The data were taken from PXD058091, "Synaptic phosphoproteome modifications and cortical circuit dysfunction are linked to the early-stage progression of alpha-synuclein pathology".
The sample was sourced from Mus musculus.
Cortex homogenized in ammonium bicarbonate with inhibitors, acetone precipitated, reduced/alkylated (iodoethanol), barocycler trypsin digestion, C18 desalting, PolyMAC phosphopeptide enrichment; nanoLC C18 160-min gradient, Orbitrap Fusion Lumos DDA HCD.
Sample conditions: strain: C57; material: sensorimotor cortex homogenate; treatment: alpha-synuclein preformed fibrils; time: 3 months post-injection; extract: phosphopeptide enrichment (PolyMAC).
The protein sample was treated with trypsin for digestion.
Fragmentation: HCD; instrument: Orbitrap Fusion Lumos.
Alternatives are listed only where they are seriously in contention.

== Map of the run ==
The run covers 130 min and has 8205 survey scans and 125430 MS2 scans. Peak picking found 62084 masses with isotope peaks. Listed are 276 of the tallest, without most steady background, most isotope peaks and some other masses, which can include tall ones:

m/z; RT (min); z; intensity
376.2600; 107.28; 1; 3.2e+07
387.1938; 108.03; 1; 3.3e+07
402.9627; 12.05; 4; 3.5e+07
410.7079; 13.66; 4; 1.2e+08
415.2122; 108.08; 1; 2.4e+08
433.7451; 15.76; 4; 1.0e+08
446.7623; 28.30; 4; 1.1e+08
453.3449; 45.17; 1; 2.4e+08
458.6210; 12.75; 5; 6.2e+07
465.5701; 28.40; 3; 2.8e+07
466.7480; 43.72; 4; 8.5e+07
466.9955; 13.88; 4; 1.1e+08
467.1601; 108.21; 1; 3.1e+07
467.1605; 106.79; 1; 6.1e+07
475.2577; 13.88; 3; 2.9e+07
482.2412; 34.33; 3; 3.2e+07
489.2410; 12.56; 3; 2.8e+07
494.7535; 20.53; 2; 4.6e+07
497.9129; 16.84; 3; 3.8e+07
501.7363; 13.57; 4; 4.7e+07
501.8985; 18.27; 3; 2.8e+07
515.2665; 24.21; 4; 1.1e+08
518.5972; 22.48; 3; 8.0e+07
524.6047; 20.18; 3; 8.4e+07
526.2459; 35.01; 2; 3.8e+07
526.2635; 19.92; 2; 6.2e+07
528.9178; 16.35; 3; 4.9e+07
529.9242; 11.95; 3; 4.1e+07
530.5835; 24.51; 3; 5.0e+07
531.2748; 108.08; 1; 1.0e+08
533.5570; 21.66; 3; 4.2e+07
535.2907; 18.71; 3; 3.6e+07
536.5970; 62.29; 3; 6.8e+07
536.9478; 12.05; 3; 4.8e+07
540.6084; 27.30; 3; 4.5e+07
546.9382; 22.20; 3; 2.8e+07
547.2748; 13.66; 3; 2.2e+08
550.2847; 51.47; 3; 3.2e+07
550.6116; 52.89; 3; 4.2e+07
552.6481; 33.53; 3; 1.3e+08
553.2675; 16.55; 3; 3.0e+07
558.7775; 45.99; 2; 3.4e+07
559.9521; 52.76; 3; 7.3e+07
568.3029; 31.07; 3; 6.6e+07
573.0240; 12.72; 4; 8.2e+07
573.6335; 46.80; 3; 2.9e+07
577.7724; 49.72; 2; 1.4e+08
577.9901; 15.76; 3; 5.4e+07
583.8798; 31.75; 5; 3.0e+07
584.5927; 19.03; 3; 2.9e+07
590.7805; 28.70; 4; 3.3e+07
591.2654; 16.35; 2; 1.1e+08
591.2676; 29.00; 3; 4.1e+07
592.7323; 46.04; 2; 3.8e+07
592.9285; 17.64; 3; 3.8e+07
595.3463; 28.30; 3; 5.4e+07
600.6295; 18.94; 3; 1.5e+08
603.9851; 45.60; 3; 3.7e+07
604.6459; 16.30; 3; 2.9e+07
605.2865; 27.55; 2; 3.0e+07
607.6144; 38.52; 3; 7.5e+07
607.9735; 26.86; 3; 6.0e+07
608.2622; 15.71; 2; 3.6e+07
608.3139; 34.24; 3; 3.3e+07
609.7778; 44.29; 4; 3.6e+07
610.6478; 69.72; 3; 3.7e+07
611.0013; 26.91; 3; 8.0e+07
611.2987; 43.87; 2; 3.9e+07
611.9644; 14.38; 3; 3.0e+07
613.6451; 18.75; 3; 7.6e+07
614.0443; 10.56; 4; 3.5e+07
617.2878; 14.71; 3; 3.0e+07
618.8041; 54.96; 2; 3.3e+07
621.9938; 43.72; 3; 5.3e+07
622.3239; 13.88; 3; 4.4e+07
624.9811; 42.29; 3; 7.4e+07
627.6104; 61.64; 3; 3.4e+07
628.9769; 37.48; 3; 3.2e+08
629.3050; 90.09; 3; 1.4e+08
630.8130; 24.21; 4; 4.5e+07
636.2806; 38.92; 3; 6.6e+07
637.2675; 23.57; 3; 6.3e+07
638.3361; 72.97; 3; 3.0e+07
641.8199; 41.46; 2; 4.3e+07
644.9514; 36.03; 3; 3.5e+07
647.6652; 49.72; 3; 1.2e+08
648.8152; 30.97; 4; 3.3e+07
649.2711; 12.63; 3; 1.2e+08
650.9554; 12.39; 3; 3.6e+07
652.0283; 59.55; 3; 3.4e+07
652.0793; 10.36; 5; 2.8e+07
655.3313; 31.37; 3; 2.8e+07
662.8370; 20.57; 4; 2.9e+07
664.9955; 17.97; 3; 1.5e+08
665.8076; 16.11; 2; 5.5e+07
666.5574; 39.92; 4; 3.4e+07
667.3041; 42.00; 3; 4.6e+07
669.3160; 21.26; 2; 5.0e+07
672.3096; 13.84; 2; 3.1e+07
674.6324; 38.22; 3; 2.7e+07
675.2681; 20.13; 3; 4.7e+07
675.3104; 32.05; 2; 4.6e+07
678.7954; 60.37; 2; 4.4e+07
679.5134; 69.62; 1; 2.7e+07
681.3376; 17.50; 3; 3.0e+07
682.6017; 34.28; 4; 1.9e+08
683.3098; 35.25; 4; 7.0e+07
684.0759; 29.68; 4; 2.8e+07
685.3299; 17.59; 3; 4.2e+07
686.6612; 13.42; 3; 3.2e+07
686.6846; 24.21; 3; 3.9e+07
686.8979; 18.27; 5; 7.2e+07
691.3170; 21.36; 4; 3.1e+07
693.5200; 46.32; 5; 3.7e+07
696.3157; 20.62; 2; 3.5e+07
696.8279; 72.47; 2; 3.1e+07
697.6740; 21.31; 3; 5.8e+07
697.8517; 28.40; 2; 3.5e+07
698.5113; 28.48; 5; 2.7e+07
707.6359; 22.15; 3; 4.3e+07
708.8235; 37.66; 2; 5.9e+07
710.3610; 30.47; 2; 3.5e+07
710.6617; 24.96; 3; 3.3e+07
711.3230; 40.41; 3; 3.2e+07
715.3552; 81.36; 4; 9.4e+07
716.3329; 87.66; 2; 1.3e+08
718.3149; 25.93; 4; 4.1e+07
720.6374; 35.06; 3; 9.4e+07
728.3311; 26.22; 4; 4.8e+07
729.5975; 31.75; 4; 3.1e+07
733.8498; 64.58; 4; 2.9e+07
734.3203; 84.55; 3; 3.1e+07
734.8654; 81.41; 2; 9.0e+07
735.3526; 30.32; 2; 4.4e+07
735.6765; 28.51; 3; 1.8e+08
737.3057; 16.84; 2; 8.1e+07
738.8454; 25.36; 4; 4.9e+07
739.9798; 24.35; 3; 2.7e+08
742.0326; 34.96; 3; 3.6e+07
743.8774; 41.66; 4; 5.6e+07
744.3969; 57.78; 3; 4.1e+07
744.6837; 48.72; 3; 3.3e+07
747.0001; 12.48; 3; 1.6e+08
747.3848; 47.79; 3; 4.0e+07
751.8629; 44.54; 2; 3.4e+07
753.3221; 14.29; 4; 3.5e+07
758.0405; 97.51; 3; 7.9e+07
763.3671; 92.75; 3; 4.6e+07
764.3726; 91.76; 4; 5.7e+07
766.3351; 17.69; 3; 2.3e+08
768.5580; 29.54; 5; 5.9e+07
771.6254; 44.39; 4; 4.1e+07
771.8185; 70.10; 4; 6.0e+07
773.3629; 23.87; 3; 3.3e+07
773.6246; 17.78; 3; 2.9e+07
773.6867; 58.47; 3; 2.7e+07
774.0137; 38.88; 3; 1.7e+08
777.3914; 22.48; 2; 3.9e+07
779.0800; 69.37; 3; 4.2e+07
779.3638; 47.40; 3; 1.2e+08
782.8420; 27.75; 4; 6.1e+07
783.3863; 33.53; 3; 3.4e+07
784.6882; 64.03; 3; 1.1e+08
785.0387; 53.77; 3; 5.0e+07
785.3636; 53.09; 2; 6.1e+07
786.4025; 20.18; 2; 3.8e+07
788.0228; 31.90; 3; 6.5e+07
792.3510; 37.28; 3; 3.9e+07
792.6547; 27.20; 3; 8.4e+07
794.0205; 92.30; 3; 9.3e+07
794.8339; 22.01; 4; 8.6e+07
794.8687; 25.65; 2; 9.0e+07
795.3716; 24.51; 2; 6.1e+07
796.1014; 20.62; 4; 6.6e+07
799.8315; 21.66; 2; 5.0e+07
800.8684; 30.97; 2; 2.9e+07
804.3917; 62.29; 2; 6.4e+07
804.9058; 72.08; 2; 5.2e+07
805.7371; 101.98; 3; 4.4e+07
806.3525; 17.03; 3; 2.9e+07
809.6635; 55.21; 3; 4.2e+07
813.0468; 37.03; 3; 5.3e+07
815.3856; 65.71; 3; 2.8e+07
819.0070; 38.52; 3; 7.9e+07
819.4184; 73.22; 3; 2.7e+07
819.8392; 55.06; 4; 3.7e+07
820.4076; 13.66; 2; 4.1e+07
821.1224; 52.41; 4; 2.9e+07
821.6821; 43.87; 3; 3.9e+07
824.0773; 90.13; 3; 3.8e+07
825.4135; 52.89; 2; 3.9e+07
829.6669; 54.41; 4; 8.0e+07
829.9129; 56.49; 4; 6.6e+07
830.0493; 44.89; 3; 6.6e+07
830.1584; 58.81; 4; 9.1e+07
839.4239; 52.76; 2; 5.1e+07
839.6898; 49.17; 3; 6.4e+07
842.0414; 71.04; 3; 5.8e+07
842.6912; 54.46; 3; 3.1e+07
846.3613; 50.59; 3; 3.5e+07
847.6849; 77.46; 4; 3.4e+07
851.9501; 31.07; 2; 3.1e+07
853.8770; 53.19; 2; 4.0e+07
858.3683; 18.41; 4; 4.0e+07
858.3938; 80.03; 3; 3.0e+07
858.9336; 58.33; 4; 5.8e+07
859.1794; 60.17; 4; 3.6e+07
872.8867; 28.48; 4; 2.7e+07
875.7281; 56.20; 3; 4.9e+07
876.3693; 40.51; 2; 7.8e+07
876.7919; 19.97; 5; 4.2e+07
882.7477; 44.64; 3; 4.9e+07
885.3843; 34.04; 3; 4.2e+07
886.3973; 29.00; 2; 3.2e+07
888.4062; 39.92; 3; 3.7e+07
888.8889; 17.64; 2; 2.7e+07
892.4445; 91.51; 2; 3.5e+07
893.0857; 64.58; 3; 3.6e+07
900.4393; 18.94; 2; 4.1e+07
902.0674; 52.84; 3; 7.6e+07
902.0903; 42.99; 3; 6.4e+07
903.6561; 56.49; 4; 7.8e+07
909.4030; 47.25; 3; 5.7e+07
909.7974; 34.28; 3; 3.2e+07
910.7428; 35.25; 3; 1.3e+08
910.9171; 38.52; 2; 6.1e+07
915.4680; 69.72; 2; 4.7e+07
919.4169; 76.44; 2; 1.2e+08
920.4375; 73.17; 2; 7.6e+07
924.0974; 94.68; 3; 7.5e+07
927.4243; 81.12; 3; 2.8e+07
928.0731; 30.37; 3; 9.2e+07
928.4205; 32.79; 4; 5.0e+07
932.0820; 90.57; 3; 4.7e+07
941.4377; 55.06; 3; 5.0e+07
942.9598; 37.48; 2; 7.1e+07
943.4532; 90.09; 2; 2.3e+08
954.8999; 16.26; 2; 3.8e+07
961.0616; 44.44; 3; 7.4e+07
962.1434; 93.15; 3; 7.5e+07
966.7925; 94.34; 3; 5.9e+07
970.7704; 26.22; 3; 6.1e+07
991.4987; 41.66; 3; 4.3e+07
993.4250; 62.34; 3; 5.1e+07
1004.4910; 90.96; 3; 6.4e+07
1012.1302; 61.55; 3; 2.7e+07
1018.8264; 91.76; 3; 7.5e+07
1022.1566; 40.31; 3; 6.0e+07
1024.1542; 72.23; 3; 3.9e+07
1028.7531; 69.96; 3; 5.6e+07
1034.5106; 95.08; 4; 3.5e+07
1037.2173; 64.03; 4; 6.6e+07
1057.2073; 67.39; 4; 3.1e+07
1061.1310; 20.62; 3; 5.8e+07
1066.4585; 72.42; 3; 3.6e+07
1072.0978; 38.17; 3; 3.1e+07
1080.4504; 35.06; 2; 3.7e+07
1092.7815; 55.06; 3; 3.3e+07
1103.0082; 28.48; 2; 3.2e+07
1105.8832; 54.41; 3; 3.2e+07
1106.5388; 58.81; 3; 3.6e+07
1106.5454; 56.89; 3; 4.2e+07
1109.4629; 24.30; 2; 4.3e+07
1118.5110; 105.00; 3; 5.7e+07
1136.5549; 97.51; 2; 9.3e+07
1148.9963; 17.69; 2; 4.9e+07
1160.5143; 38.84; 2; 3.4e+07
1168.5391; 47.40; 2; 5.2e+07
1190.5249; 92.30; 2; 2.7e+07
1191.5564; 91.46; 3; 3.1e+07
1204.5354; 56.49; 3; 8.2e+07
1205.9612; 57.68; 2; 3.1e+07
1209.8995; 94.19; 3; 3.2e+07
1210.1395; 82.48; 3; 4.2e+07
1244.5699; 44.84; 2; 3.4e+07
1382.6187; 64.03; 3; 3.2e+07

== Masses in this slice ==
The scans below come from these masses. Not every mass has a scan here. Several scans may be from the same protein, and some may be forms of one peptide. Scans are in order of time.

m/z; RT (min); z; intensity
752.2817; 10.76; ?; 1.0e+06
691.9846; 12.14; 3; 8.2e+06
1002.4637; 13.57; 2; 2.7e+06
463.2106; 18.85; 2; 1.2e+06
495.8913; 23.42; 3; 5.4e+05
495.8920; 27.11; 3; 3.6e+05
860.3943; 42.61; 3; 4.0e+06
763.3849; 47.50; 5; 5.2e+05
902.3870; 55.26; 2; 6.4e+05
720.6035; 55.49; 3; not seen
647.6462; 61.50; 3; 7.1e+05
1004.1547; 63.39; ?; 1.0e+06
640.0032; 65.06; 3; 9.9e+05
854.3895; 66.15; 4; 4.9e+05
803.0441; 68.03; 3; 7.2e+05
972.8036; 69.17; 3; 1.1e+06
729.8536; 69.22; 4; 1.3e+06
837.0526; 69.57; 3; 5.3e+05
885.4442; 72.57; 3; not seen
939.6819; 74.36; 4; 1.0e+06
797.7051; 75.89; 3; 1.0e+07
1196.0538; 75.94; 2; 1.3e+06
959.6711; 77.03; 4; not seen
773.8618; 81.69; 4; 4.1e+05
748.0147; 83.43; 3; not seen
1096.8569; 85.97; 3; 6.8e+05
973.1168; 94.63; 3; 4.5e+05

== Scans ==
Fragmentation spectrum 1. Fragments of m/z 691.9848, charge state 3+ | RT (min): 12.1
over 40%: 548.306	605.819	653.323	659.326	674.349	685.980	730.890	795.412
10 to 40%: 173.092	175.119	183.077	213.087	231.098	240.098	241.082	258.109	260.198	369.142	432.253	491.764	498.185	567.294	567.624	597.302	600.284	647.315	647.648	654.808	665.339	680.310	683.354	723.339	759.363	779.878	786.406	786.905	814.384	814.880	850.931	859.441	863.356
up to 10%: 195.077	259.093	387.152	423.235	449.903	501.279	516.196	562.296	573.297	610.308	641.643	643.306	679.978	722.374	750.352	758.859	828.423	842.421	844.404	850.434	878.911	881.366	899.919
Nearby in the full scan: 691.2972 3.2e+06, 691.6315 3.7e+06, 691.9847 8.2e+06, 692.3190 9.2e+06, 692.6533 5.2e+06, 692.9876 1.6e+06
Candidate: EEQELHDIHSTRS(+79.97)KER (confidence 50%); or EEQELHDIHS(+79.97)TRSKER (confidence 35%); or EEQELHDIHST(+79.97)RSKER (confidence 10%)
Same sequence; the site is what is uncertain.
Ion assignments for the leading candidate: 175.119 y1, 231.098 a2, 240.098 int EQ-H2O, 241.082 b2-H2O, 258.109 int EQ, 259.093 b2, 369.142 b3-H2O, 387.152 b3, 423.235 y7-H3PO4 2+, 432.253 y3, 491.764 y8-H3PO4 2+, 498.185 b4-H2O, 501.279 y4-H3PO4, 516.196 b4, 548.306 y9-H3PO4 2+, 605.819 y10-H3PO4 2+, 654.808 y10 2+, 659.326 precursor-H3PO4 3+, 674.349 y11-H3PO4 2+, 685.980 precursor-H2O 3+, 723.339 y11 2+, 730.890 y12-H3PO4 2+, 779.878 y12 2+, 795.412 y13-H3PO4 2+, 844.404 y13 2+, 859.441 y14-H3PO4 2+, 863.356 b7-H2O, 881.366 b7, 899.919 y14-NH3 2+

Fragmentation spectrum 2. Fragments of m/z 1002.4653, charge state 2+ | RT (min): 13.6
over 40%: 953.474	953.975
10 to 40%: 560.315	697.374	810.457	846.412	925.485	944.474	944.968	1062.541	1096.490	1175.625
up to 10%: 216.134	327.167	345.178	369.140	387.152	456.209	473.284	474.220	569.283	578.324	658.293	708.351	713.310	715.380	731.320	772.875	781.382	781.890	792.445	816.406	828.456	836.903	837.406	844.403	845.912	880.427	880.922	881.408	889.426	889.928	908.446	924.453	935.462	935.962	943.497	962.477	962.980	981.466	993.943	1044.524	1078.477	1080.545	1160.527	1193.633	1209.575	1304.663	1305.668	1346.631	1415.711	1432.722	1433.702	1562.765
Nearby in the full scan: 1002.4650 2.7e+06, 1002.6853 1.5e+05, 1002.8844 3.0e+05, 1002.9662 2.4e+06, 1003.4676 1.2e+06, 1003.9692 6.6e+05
Candidate: SKEEQELHDIHST(+79.97)RSK (confidence 65%); or SKEEQELHDIHS(+79.97)TRSK (confidence 20%); or SKEEQELHDIHSTRS(+79.97)K (confidence 10%)
Same sequence; the site is what is uncertain.
Ion assignments for the leading candidate: 216.134 b2, 327.167 b3-H2O, 345.178 b3, 369.140 int EEQ-H2O, 387.152 int EEQ, 456.209 b4-H2O, 473.284 y4-H3PO4, 474.220 b4, 560.315 y5-H3PO4, 658.293 y5, 697.374 y6-H3PO4, 713.310 b6-H2O, 731.320 b6, 781.382 y13-H3PO4 2+, 781.890 y13-H3PO4 2+ 13C, 810.457 y7-H3PO4, 816.406 a7, 836.903 b14-H3PO4 2+, 837.406 b14-H3PO4 2+ 13C, 844.403 b7, 845.912 y14-H3PO4 2+, 846.412 y14-H3PO4 2+ 13C, 880.427 b15-H3PO4 2+, 880.922 b15-H3PO4 2+ 13C, 908.446 y7, 925.485 y8-H3PO4, 953.474 precursor-H3PO4 2+, 953.975 precursor-H3PO4 2+ 13C, 981.466 b8, 993.943 precursor-NH3 2+, 1062.541 y9-H3PO4, 1078.477 b9-H2O, 1096.490 b9, 1160.527 y9, 1175.625 y10-H3PO4, 1209.575 b10, 1304.663 y11-H3PO4, 1305.668 y11-H3PO4 13C, 1346.631 b11, 1432.722 y12-H3PO4

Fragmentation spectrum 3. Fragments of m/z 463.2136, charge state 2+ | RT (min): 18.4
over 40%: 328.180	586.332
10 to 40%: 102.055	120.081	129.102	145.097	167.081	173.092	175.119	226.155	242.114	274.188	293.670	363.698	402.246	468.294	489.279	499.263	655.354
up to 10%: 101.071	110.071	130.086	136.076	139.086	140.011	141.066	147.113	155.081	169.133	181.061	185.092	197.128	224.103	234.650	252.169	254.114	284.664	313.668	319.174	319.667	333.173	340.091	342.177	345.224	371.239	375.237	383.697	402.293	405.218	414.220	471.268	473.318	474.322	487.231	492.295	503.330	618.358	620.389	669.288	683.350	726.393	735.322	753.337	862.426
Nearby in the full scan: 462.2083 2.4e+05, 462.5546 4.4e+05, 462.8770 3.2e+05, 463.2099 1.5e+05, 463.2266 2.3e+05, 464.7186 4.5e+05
Candidate: TAS(+79.97)PSQVR (confidence 99%)
Ion assignments: 101.071 immonium Q, 145.097 a2, 155.081 b2-H2O, 167.081 int PS-H2O, 173.092 b2, 175.119 y1, 185.092 int PS, 242.114 b3-H3PO4, 274.188 y2, 284.664 y5-H2O 2+, 293.670 y5 2+, 328.180 y6-H3PO4 2+, 340.091 b3, 363.698 y7-H3PO4 2+, 402.246 y3, 414.220 precursor-H3PO4 2+, 471.268 y4-H2O, 489.279 y4, 586.332 y5, 655.354 y6-H3PO4, 726.393 y7-H3PO4, 735.322 y6-H2O, 753.337 y6

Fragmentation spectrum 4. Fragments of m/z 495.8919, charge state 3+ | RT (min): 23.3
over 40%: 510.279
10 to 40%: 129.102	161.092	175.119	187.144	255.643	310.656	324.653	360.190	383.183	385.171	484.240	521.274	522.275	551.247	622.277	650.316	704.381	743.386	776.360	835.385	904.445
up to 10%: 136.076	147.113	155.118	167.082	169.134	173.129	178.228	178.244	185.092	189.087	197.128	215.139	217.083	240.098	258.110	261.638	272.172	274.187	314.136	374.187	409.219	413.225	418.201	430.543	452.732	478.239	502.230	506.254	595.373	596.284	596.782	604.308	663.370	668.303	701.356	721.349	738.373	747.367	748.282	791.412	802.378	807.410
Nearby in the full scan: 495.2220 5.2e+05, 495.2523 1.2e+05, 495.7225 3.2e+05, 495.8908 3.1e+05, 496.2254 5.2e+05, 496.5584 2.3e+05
Candidate: VPSEAPS(+79.97)PMPTHR (confidence 99%)
Ion assignments: 169.134 a2, 175.119 y1, 197.128 b2, 255.643 y4 2+, 314.136 int PSE, 385.171 int PSEA, 413.225 y3, 484.240 b5, 510.279 y4, 596.284 y11-H3PO4 2+, 596.782 y11-H3PO4 2+ 13C, 650.316 b7-H3PO4, 721.349 y6-NH3, 738.373 y6, 747.367 b8-H3PO4, 904.445 y8-H3PO4

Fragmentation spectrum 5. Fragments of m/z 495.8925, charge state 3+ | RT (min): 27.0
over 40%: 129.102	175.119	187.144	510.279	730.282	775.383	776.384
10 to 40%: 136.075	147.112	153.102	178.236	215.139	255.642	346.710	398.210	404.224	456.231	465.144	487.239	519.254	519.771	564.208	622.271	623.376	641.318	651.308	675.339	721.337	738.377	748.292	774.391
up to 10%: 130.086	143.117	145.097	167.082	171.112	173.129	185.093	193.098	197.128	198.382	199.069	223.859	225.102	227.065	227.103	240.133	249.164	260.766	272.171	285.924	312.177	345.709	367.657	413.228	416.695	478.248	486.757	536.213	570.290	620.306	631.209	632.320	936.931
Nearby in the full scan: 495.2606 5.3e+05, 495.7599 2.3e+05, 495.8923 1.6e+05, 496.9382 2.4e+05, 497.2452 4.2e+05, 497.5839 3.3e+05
Same precursor as scan 4, but 4 min later. A modification may sit on another residue here, which would move the fragments between the two sites. The peaks in common include scan 4's b2, y1, y3, y4, y4 2+ and y6.
Candidate: VPS(+79.97)EAPSPMPTHR (confidence 55%); or VPSEAPS(+79.97)PMPTHR (confidence 45%)
Same sequence; the site is what is uncertain.
Ion assignments for the leading candidate: 175.119 y1, 197.128 b2, 255.642 y4 2+, 312.177 y2, 413.228 y3, 510.279 y4, 536.213 a5, 564.208 b5, 641.318 y5, 721.337 y6-NH3, 730.282 b7-H2O, 738.377 y6, 748.292 b7

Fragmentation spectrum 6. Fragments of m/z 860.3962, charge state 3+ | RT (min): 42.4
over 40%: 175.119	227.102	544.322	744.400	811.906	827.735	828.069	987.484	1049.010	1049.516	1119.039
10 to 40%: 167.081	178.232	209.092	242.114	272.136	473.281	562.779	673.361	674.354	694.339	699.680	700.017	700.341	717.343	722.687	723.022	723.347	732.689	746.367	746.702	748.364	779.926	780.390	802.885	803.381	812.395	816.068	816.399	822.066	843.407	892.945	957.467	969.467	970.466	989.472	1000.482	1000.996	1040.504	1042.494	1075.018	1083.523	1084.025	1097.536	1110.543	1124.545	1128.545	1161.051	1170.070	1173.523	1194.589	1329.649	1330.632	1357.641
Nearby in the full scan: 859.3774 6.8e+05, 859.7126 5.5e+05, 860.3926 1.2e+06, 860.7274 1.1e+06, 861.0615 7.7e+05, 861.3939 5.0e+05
Candidate: (+42.01)-TTAS(+79.97)PSQVRQNYHQDAEAAINR (confidence 99%)
Ion assignments: 175.119 y1, 227.102 b2-H2O, 272.136 y2-NH3, 473.281 y4, 544.322 y5, 562.779 y10 2+, 673.361 y6, 744.400 y7, 827.735 precursor-H3PO4 3+, 828.069 precursor-H3PO4 3+ 13C, 843.407 y14 2+, 892.945 y15 2+, 969.467 y9-H2O, 970.466 y9-NH3, 987.484 y9, 1000.482 y17 2+, 1040.504 y18-NH3 2+, 1049.010 y18 2+, 1049.516 y18 2+ 13C, 1083.523 y19-H3PO4 2+, 1084.025 y19-H3PO4 2+ 13C, 1119.039 y20-H3PO4 2+, 1124.545 y10, 1194.589 b11-H3PO4, 1357.641 b12-H3PO4

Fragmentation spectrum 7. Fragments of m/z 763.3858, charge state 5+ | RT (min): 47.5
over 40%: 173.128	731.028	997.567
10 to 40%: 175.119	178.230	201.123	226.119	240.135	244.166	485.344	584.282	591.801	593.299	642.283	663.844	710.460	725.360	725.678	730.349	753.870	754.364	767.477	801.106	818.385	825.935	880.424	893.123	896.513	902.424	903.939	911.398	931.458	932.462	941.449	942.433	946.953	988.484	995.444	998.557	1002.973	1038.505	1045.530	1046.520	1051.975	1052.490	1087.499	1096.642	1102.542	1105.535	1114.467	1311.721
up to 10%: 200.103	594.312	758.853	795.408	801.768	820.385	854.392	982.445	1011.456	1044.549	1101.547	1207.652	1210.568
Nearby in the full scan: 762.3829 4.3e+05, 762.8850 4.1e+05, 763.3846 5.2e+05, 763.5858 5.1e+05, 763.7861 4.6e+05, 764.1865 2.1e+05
Candidate: SLDGAAAAESTDRS(+79.97)PRPTSAPAIAQSQVTEGPGAPIKK (confidence 45%); or SLDGAAAAESTDRSPRPTS(+79.97)APAIAQSQVTEGPGAPIKK (confidence 15%); or SLDGAAAAES(+79.97)TDRSPRPTSAPAIAQSQVTEGPGAPIKK (confidence 15%); or SLDGAAAAESTDRSPRPT(+79.97)SAPAIAQSQVTEGPGAPIKK (confidence 5%)
Same sequence; the site is what is uncertain.
Ion assignments for the leading candidate: 173.128 a2, 200.103 int GAA, 201.123 b2, 226.119 int PGA, 240.135 int APA, 485.344 y4, 710.460 y7, 767.477 y8, 801.106 y24 3+, 896.513 y9, 997.567 y10, 1011.456 b20 2+, 1046.520 b22-H3PO4 2+, 1096.642 y11, 1207.652 y12-NH3, 1311.721 y13

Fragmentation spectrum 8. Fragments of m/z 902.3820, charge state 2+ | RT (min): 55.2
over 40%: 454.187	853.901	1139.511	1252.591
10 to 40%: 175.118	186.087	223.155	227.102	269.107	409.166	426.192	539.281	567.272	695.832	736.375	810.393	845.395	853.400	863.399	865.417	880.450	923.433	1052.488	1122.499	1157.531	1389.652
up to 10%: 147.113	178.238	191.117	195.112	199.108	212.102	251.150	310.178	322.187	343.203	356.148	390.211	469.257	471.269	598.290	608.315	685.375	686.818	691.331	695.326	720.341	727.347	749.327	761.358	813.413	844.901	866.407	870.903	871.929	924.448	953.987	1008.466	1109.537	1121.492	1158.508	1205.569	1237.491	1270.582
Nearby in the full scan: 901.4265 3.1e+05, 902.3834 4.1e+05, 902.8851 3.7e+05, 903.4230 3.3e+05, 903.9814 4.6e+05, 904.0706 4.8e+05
Candidate: ANMHISES(+79.97)QQEFFR (confidence 95%)
Ion assignments: 175.118 y1, 186.087 b2, 223.155 int HI-CO, 251.150 int HI, 269.107 int MH, 322.187 y2, 426.192 a4, 454.187 b4, 469.257 y3, 567.272 b5, 598.290 y4, 695.326 y11-H3PO4 2+, 853.400 precursor-H3PO4 2+, 923.433 y7-H3PO4, 1052.488 y8-H3PO4, 1139.511 y9-H3PO4, 1237.491 y9, 1252.591 y10-H3PO4, 1389.652 y11-H3PO4

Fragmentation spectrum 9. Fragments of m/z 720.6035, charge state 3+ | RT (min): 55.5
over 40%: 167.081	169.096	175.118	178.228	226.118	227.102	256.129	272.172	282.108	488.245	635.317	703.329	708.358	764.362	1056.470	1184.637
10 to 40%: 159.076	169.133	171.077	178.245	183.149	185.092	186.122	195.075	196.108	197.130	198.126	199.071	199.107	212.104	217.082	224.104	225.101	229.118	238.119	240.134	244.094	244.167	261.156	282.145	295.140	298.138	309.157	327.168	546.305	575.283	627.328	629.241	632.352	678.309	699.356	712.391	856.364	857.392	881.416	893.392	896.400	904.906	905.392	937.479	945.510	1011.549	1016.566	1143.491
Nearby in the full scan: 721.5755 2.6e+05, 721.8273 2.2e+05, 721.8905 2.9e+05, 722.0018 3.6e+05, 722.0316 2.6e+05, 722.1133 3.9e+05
Candidate: ESYS(+79.97)DSMHSYEEFSEPR (confidence 50%); or ESYSDS(+79.97)MHSYEEFSEPR (confidence 30%); or ESY(+79.97)SDSMHSYEEFSEPR (confidence 10%); or ES(+79.97)YSDSMHSYEEFSEPR (confidence 5%)
Same sequence; the site is what is uncertain.
Ion assignments for the leading candidate: 175.118 y1, 199.071 b2-H2O, 217.082 b2, 272.172 y2, 309.157 y5-H2O 2+, 488.245 y4, 635.317 y5, 764.362 y6, 893.392 y7, 1056.470 y8, 1143.491 y9

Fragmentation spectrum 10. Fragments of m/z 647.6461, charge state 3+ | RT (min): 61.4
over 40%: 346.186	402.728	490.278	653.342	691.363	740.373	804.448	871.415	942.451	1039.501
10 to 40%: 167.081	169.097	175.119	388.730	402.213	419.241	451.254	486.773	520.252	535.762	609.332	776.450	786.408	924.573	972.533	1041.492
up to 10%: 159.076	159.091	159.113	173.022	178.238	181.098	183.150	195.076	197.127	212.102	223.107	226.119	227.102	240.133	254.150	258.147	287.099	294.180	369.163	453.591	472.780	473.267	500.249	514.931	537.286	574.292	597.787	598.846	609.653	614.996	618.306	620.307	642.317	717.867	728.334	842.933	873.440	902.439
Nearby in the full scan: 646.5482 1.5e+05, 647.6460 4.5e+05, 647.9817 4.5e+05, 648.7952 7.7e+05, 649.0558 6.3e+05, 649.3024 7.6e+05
Candidate: ASIHRGS(+79.97)IPAMSYAPFR (confidence 98%)
Ion assignments: 159.076 b2, 169.097 int PA, 175.119 y1, 254.150 b3-H2O, 346.186 b7-H3PO4 2+, 402.213 y3-NH3, 402.728 b8-H3PO4 2+, 419.241 y3, 451.254 b9-H3PO4 2+, 486.773 b10-H3PO4 2+, 490.278 y4, 520.252 y9 2+, 535.762 b10 2+, 653.342 y5, 691.363 b7-H3PO4, 717.867 y13-H3PO4 2+, 740.373 y6, 804.448 b8-H3PO4, 871.415 y7, 942.451 y8, 972.533 b10-H3PO4, 1039.501 y9

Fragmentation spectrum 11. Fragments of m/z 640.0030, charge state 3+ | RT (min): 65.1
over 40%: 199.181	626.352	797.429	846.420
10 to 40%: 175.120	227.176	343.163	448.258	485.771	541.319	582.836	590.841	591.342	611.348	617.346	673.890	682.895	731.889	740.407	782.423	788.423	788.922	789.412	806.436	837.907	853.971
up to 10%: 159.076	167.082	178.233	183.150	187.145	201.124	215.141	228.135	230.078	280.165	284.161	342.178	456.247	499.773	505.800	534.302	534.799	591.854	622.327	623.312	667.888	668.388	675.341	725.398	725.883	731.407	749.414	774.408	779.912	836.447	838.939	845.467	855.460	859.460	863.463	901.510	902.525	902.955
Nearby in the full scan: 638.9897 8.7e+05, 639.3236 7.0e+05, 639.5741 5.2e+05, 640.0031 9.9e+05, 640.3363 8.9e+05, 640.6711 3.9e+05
Candidate: LLNDIST(+79.97)ALRNPNIQR (confidence 90%); or LLNDIS(+79.97)TALRNPNIQR (confidence 5%)
Same sequence; the site is what is uncertain.
Ion assignments for the leading candidate: 175.120 y1, 199.181 a2, 201.124 int IS, 227.176 b2, 228.135 int LN, 230.078 int ND, 343.163 int LND, 456.247 b4, 505.800 y8 2+, 541.319 y9 2+, 582.836 y10-H3PO4 2+, 623.312 y10-NH3 2+, 626.352 y11-H3PO4 2+, 675.341 y11 2+, 682.895 y12-H3PO4 2+, 731.889 y12 2+, 740.407 y13-H3PO4 2+, 797.429 y14-H3PO4 2+, 837.907 y14-NH3 2+, 846.420 y14 2+, 853.971 y15-H3PO4 2+, 902.955 y15 2+

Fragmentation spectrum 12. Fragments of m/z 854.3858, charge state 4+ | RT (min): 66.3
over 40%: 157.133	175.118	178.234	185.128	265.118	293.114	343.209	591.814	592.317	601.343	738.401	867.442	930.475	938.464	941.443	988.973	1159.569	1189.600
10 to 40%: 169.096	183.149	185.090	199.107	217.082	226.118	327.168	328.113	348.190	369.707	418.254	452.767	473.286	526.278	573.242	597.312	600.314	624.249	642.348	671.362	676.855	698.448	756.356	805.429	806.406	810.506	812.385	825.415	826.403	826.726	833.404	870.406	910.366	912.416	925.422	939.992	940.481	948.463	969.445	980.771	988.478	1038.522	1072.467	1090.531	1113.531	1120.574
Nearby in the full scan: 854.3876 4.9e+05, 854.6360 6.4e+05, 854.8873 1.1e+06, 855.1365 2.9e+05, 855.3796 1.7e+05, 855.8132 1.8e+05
Candidate: ALYESEENC(+57.02)EVDPIKC(+57.02)T(+79.97)ASSLAEHQANLR (confidence 35%); or ALYESEENC(+57.02)EVDPIKC(+57.02)TASS(+79.97)LAEHQANLR (confidence 25%); or ALYESEENC(+57.02)EVDPIKC(+57.02)TAS(+79.97)SLAEHQANLR (confidence 25%); or ALYES(+79.97)EENC(+57.02)EVDPIKC(+57.02)TASSLAEHQANLR (confidence 5%)
Same sequence; the site is what is uncertain.
Ion assignments for the leading candidate: 157.133 a2, 175.118 y1, 185.128 b2, 348.190 b3, 369.707 y6 2+, 473.286 y4, 526.278 y9 2+, 601.343 y5, 738.401 y6, 867.442 y7, 938.464 y8, 988.478 y17 2+, 988.973 y17 2+ 13C, 1120.574 y10-H2O

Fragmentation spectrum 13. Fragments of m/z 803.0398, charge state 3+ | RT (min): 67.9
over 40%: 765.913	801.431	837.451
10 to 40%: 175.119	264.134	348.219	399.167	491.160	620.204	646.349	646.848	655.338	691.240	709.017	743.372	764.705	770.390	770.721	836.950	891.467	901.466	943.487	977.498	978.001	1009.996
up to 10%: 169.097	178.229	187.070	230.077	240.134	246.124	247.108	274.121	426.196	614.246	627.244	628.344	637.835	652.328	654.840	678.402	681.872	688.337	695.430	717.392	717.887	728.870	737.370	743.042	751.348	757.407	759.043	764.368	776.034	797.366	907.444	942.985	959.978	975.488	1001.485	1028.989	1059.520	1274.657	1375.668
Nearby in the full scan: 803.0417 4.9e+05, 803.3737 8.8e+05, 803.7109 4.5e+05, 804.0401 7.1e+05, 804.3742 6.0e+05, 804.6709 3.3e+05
Candidate: QYS(+79.97)M(+15.99)EAAPAAPFRPSQGFLSR (confidence 70%); or QY(+79.97)SM(+15.99)EAAPAAPFRPSQGFLSR (confidence 20%)
Same sequence; the site is what is uncertain.
Ion assignments for the leading candidate: 175.119 y1, 240.134 int AAP, 264.134 a2, 274.121 b2-H2O, 637.835 y11-NH3 2+, 646.349 y11 2+, 646.848 y11 2+ 13C, 681.872 y12 2+, 717.392 y13 2+, 757.407 y14-NH3 2+, 765.913 y14 2+, 797.366 precursor-NH3 3+, 801.431 y15 2+, 836.950 y16 2+, 837.451 y16 2+ 13C, 891.467 y8, 901.466 y17 2+, 1274.657 y11-NH3

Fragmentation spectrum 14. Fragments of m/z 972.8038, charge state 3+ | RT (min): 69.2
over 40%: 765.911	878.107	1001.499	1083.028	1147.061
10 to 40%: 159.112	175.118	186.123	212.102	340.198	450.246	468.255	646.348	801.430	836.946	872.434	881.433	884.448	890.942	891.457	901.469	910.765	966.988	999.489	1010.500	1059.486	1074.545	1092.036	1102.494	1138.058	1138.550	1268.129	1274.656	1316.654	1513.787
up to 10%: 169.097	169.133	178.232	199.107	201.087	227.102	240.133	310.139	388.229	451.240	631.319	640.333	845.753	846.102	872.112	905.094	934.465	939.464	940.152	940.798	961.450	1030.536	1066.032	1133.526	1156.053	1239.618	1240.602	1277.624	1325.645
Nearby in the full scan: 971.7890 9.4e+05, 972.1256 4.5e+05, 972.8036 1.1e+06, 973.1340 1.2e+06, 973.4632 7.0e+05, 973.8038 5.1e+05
Candidate: SVPGGKQYS(+79.97)MEAAPAAPFRPSQGFLSR (confidence 98%)
Ion assignments: 159.112 a2, 169.097 b2-H2O, 175.118 y1, 186.123 int GK, 201.087 int EA, 212.102 int PGG, 240.133 int AAP, 340.198 int PGGK, 468.255 int PGGKQ, 631.319 int PGGKQY, 646.348 y11 2+, 765.911 y14 2+, 801.430 y15 2+, 836.946 y16 2+, 891.457 y8, 901.469 y17 2+, 910.765 y25 3+, 966.988 y18 2+, 1001.499 y19-H3PO4 2+, 1030.536 y9-NH3, 1083.028 y20-H3PO4 2+, 1147.061 y21-H3PO4 2+, 1239.618 y23-H3PO4 2+, 1268.129 y24-H3PO4 2+, 1274.656 y11-NH3, 1316.654 y25-H3PO4 2+, 1513.787 y14-NH3

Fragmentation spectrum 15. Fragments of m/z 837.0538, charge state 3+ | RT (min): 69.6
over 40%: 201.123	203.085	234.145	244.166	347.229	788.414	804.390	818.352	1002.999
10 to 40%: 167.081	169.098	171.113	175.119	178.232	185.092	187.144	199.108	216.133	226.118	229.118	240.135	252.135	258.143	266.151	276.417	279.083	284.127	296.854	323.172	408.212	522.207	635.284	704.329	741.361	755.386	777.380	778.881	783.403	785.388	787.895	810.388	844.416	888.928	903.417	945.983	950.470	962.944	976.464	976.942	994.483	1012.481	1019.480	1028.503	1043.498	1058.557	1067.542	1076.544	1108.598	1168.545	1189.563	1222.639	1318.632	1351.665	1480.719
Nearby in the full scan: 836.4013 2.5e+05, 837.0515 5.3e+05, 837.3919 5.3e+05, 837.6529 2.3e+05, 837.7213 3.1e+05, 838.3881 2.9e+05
Candidate: MM(+15.99)KDIS(+79.97)NLEENDETRFILSK (confidence 55%); or M(+15.99)MKDIS(+79.97)NLEENDETRFILSK (confidence 40%)
Same sequence; the site is what is uncertain.
Ion assignments for the leading candidate: 216.133 y2-H2O, 234.145 y2, 279.083 b2, 347.229 y3, 522.207 b4, 635.284 b5, 788.414 y13-H2O 2+, 804.390 precursor-H3PO4 3+, 818.352 b7-H3PO4, 888.928 y15-H3PO4 2+, 994.483 y16 2+, 1002.999 y17-H3PO4 2+, 1108.598 y9, 1189.563 y19 2+, 1222.639 y10, 1351.665 y11, 1480.719 y12

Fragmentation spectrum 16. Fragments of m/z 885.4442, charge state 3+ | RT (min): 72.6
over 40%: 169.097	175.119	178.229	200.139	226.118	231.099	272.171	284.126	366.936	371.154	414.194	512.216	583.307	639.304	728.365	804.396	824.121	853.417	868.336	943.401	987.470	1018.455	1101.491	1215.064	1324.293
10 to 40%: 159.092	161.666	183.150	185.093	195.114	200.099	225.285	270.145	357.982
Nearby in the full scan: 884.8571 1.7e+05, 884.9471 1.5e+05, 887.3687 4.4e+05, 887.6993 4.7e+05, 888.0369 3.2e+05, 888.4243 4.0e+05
Candidate: not identified

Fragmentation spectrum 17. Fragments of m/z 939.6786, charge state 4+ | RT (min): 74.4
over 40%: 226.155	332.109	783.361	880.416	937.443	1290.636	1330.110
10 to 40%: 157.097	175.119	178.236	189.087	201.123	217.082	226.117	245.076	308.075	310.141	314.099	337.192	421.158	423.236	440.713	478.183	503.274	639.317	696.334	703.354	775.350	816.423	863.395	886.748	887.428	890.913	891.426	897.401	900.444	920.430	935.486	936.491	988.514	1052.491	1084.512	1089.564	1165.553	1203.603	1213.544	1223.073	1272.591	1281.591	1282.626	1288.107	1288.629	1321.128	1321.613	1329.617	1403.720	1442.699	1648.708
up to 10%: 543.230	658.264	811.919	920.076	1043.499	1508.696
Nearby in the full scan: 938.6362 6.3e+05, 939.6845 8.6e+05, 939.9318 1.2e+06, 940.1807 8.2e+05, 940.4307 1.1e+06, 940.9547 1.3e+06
Candidate: SEDLSSGVPKPPAAS(+79.97)ILHSHSYSDEFGPSGTDFTR (confidence 65%); or SEDLSSGVPKPPAASILHS(+79.97)HSYSDEFGPSGTDFTR (confidence 10%); or SEDLSSGVPKPPAASILHSHS(+79.97)YSDEFGPSGTDFTR (confidence 10%); or SEDLSSGVPKPPAASILHSHSYS(+79.97)DEFGPSGTDFTR (confidence 5%)
Same sequence; the site is what is uncertain.
Ion assignments for the leading candidate: 157.097 int GV, 175.119 y1, 189.087 a2, 201.123 int LS, 217.082 b2, 226.155 int PK, 245.076 int ED, 314.099 b3-H2O, 332.109 b3, 423.236 y3, 440.713 y8 2+, 639.317 y5, 658.264 b7-H2O, 696.334 y6, 703.354 b15-H3PO4 2+, 775.350 b8, 783.361 y7, 816.423 b17-H3PO4 2+, 863.395 y8-NH3, 880.416 y8, 937.443 y9, 1084.512 y10, 1213.544 y11, 1223.073 b24-H3PO4 2+, 1329.617 y25-H3PO4 2+, 1330.110 y25-H3PO4 2+ 13C, 1648.708 y15-NH3

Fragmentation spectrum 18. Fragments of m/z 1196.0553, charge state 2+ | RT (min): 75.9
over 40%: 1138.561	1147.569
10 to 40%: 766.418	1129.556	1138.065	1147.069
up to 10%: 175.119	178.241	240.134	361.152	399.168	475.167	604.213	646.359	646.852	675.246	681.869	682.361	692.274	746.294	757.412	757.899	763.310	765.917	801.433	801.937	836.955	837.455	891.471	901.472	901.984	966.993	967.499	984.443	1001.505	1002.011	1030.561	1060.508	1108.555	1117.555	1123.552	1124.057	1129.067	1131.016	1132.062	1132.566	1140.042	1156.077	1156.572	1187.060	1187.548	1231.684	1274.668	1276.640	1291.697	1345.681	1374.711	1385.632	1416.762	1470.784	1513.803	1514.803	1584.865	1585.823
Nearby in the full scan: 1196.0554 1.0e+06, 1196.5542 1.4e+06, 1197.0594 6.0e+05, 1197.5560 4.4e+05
Against scan 14, this peptide measures about 525.29 Da lighter. The peaks in common include that scan's y1, y8, y14 2+, y15 2+, y16 2+, y17 2+ and y18 2+.
Candidate: QYS(+79.97)MEAAPAAPFRPSQGFLSR (confidence 99%)
Ion assignments: 175.119 y1, 240.134 int AAP, 361.152 b3-H3PO4, 681.869 y12 2+, 692.274 b6-H3PO4, 763.310 b7-H3PO4, 765.917 y14 2+, 766.418 y14 2+ 13C, 801.433 y15 2+, 801.937 y15 2+ 13C, 836.955 y16 2+, 837.455 y16 2+ 13C, 891.471 y8, 901.472 y17 2+, 966.993 y18 2+, 967.499 y18 2+ 13C, 1001.505 y19-H3PO4 2+, 1002.011 y19-H3PO4 2+ 13C, 1147.069 precursor-H3PO4 2+, 1147.569 precursor-H3PO4 2+ 13C, 1187.060 precursor-H2O 2+, 1187.548 precursor-NH3 2+, 1274.668 y11-NH3, 1291.697 y11, 1513.803 y14-NH3, 1514.803 y14-NH3 13C

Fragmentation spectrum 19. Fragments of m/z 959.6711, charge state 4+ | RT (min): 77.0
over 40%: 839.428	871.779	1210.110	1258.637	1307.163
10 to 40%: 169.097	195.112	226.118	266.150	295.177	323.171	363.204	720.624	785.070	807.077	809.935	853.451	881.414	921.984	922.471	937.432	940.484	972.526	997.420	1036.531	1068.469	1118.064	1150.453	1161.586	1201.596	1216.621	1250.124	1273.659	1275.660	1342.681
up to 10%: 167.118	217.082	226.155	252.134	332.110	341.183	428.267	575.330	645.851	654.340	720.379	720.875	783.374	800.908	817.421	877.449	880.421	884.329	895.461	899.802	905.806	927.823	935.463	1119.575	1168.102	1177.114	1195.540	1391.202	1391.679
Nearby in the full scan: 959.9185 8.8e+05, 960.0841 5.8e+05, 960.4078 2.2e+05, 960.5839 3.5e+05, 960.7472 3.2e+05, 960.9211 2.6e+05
Candidate: unidentified

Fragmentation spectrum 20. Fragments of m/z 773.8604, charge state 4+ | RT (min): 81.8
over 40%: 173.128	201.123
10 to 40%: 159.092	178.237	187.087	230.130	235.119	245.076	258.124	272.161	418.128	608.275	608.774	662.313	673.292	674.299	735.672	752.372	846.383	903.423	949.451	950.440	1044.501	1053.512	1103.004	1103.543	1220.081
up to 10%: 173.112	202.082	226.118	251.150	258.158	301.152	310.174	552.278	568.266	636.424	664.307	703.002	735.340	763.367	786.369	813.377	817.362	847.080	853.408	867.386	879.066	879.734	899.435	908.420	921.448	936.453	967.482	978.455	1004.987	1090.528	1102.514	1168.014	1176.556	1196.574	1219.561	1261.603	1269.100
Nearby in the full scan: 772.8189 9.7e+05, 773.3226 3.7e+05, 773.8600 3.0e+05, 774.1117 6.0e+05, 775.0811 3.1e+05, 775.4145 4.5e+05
Candidate: TVAWVSNMPHLS(+79.97)ADIESAHIEREEYK (confidence 98%)
Ion assignments: 159.092 immonium W, 173.128 a2, 201.123 b2, 202.082 int SN, 230.130 int AW-CO, 235.119 int PH, 251.150 int HL, 258.124 int AW, 272.161 b3, 301.152 int VSN, 310.174 y2, 552.278 y8 2+, 568.266 y4, 735.340 y18 3+, 735.672 y18 3+ 13C, 752.372 y12 2+, 853.408 y6, 879.066 y22 3+, 936.453 y16-H3PO4 2+, 949.451 y7-NH3, 1004.987 y17-H3PO4 2+, 1053.512 y18-H3PO4 2+, 1102.514 y18 2+, 1103.543 y8, 1168.014 y19 2+, 1219.561 y21-H3PO4 2+, 1261.603 y10, 1269.100 y22-H3PO4 2+

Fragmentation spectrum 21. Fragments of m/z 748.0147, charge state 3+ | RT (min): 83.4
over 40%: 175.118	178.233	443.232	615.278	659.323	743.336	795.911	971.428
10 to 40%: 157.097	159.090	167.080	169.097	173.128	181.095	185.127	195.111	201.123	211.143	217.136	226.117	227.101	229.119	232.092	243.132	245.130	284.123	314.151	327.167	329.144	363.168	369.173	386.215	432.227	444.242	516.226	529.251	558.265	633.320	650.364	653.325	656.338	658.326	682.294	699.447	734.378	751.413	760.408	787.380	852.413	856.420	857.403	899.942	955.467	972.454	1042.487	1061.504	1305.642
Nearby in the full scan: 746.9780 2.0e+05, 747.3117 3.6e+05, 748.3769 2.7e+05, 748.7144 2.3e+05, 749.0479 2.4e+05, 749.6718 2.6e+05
Candidate: MLSVN(+0.98)KSVS(+79.97)MLDLQGDGPGGR (confidence 75%); or MLSVNKSVS(+79.97)MLDLQGDGPGGR at M+1 (confidence 10%)
The 1 Da shift has two readings: isotope or deamidation.
Ion assignments for the leading candidate: 175.118 y1, 217.136 a2, 245.130 b2, 314.151 b3-H2O, 363.168 y8-H2O 2+, 386.215 y4, 443.232 y5, 558.265 y6, 615.278 y7, 656.338 b6-H2O, 743.336 y8, 856.420 y9, 857.403 y17-H3PO4 2+, 971.428 y10

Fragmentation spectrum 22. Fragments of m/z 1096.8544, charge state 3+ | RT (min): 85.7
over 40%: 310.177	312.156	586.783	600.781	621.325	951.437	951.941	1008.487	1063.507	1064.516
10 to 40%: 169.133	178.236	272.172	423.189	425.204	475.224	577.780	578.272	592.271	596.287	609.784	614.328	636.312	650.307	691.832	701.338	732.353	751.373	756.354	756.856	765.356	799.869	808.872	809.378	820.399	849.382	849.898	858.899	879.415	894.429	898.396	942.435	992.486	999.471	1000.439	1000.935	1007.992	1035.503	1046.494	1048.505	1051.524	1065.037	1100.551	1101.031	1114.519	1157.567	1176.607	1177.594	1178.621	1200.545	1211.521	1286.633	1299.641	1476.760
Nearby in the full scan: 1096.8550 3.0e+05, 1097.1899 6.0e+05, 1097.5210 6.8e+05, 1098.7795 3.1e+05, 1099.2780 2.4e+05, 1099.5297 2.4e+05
Candidate: VTQREHS(+79.97)NEHVTESVADLLALEEPVDYK (confidence 95%)
Ion assignments: 310.177 y2, 312.156 b3-NH3, 425.204 y3, 600.781 b10-H3PO4 2+, 614.328 b5, 621.325 y5, 650.307 b11-H3PO4 2+, 732.353 y6-H2O, 751.373 b6, 765.356 b13-H3PO4 2+, 808.872 b14-H3PO4 2+, 809.378 b14-H3PO4 2+ 13C, 820.399 b7-H3PO4, 879.415 y7, 898.396 b15-H2O 2+, 951.437 b17-H3PO4 2+, 951.941 b17-H3PO4 2+ 13C, 992.486 y8, 1000.439 b17 2+, 1000.935 b17 2+ 13C, 1007.992 b18-H3PO4 2+, 1046.494 y9-NH3, 1063.507 b9-H3PO4, 1064.516 b19-H3PO4 2+, 1176.607 y10, 1177.594 y21-NH3 2+, 1200.545 b10-H3PO4, 1299.641 b11-H3PO4

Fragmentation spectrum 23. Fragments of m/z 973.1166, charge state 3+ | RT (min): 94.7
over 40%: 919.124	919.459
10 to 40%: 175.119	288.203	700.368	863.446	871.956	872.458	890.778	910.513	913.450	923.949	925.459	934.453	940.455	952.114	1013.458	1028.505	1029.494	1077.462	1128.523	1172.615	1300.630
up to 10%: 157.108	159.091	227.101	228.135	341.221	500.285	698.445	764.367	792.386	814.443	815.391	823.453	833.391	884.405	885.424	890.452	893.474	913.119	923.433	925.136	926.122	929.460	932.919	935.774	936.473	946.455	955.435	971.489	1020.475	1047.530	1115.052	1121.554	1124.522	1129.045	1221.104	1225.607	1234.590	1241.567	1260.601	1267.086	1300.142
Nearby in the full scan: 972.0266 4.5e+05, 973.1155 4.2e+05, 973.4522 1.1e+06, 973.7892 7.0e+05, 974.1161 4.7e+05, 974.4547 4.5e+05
Candidate: RPLFLAPDFDRWLDES(+79.97)DAEM(+15.99)ELR (confidence 90%)
Ion assignments: 157.108 y1-H2O, 159.091 immonium W, 175.119 y1, 288.203 y2, 500.285 y4-CH4SO, 698.445 b6, 700.368 y6-CH4SO, 764.367 y6, 814.443 b13 2+, 815.391 y7-CH4SO, 863.446 b14-NH3 2+, 871.956 b14 2+, 872.458 b14 2+ 13C, 910.513 b8, 936.473 b15 2+, 940.455 precursor-H3PO4 3+, 955.435 y15-H3PO4 2+, 1028.505 b17-H3PO4 2+, 1077.462 y9-H3PO4, 1128.523 b19-H3PO4 2+, 1172.615 b10

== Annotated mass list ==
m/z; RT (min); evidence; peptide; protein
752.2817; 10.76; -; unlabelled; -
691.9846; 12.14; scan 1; EEQELHDIHSTRS(+79.97)KER (site uncertain); Gpm6a
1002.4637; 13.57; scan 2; SKEEQELHDIHST(+79.97)RSK (site uncertain); Gpm6a
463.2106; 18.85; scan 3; TAS(+79.97)PSQVR; Fth1
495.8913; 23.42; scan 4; VPSEAPS(+79.97)PMPTHR; Slc6a17
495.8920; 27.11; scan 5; VPS(+79.97)EAPSPMPTHR (site uncertain); Slc6a17
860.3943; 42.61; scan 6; (+42.01)-TTAS(+79.97)PSQVRQNYHQDAEAAINR; Fth1
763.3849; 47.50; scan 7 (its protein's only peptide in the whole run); SLDGAAAAESTDRS(+79.97)PRPTSAPAIAQSQVTEGPGAPIKK (only a guess); Epb41, if the peptide is right (rests on one peptide)
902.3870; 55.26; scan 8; ANMHISES(+79.97)QQEFFR; Uncharacterized protein C1orf21 homolog (Q8K207)
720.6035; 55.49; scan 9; ESYS(+79.97)DSMHSYEEFSEPR (site uncertain); Unc13a
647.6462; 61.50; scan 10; ASIHRGS(+79.97)IPAMSYAPFR; Syngap1
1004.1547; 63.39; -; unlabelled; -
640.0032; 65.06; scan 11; LLNDIST(+79.97)ALRNPNIQR (site uncertain); Syngap1
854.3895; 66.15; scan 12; ALYESEENC(+57.02)EVDPIKC(+57.02)T(+79.97)ASSLAEHQANLR (site uncertain); Syngap1
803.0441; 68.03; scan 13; QYS(+79.97)M(+15.99)EAAPAAPFRPSQGFLSR (site uncertain); Syngap1
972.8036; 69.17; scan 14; SVPGGKQYS(+79.97)MEAAPAAPFRPSQGFLSR; Syngap1
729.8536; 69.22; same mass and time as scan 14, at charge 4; SVPGGKQYS(+79.97)MEAAPAAPFRPSQGFLSR; Syngap1
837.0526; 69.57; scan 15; MM(+15.99)KDIS(+79.97)NLEENDETRFILSK (site uncertain); Slc6a17
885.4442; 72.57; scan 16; unlabelled; -
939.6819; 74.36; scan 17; SEDLSSGVPKPPAAS(+79.97)ILHSHSYSDEFGPSGTDFTR (site uncertain); Syngap1
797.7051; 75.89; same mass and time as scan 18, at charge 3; QYS(+79.97)MEAAPAAPFRPSQGFLSR; Syngap1
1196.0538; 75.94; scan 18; QYS(+79.97)MEAAPAAPFRPSQGFLSR; Syngap1
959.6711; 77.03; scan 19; unlabelled; -
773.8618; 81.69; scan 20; TVAWVSNMPHLS(+79.97)ADIESAHIEREEYK; Syngap1
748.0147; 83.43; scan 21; MLSVN(+0.98)KSVS(+79.97)MLDLQGDGPGGR (uncertain); Syngap1
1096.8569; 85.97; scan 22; VTQREHS(+79.97)NEHVTESVADLLALEEPVDYK; Slc6a17
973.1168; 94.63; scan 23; RPLFLAPDFDRWLDES(+79.97)DAEM(+15.99)ELR; Hacd3

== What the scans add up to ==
- Scans 1 and 2: 2 peptides of Neuronal membrane glycoprotein M6-a (Gpm6a, P35802). These scans cover residues 256-273 of its 278 residues.
- Scans 3 and 6: 2 peptides of Ferritin heavy chain (Fth1, P09528). These scans cover residues 2-23 of its 182 residues.
- Scans 4, 5, 15 and 22: 3 peptides of Sodium-dependent neutral amino acid transporter SLC6A17 (Slc6a17, Q8BJI1). These scans cover residues 7-34 and 660-692 of its 727 residues.
- Scans 10, 11, 12, 13, 14, 17, 18, 20 and 21: 8 peptides of Ras/Rap GTPase-activating protein SynGAP (Syngap1, F6SEU4). These scans cover residues 6-22, 109-135, 516-544, 717-732, 834-854, 985-1019 and 1151-1176 of its 1340 residues.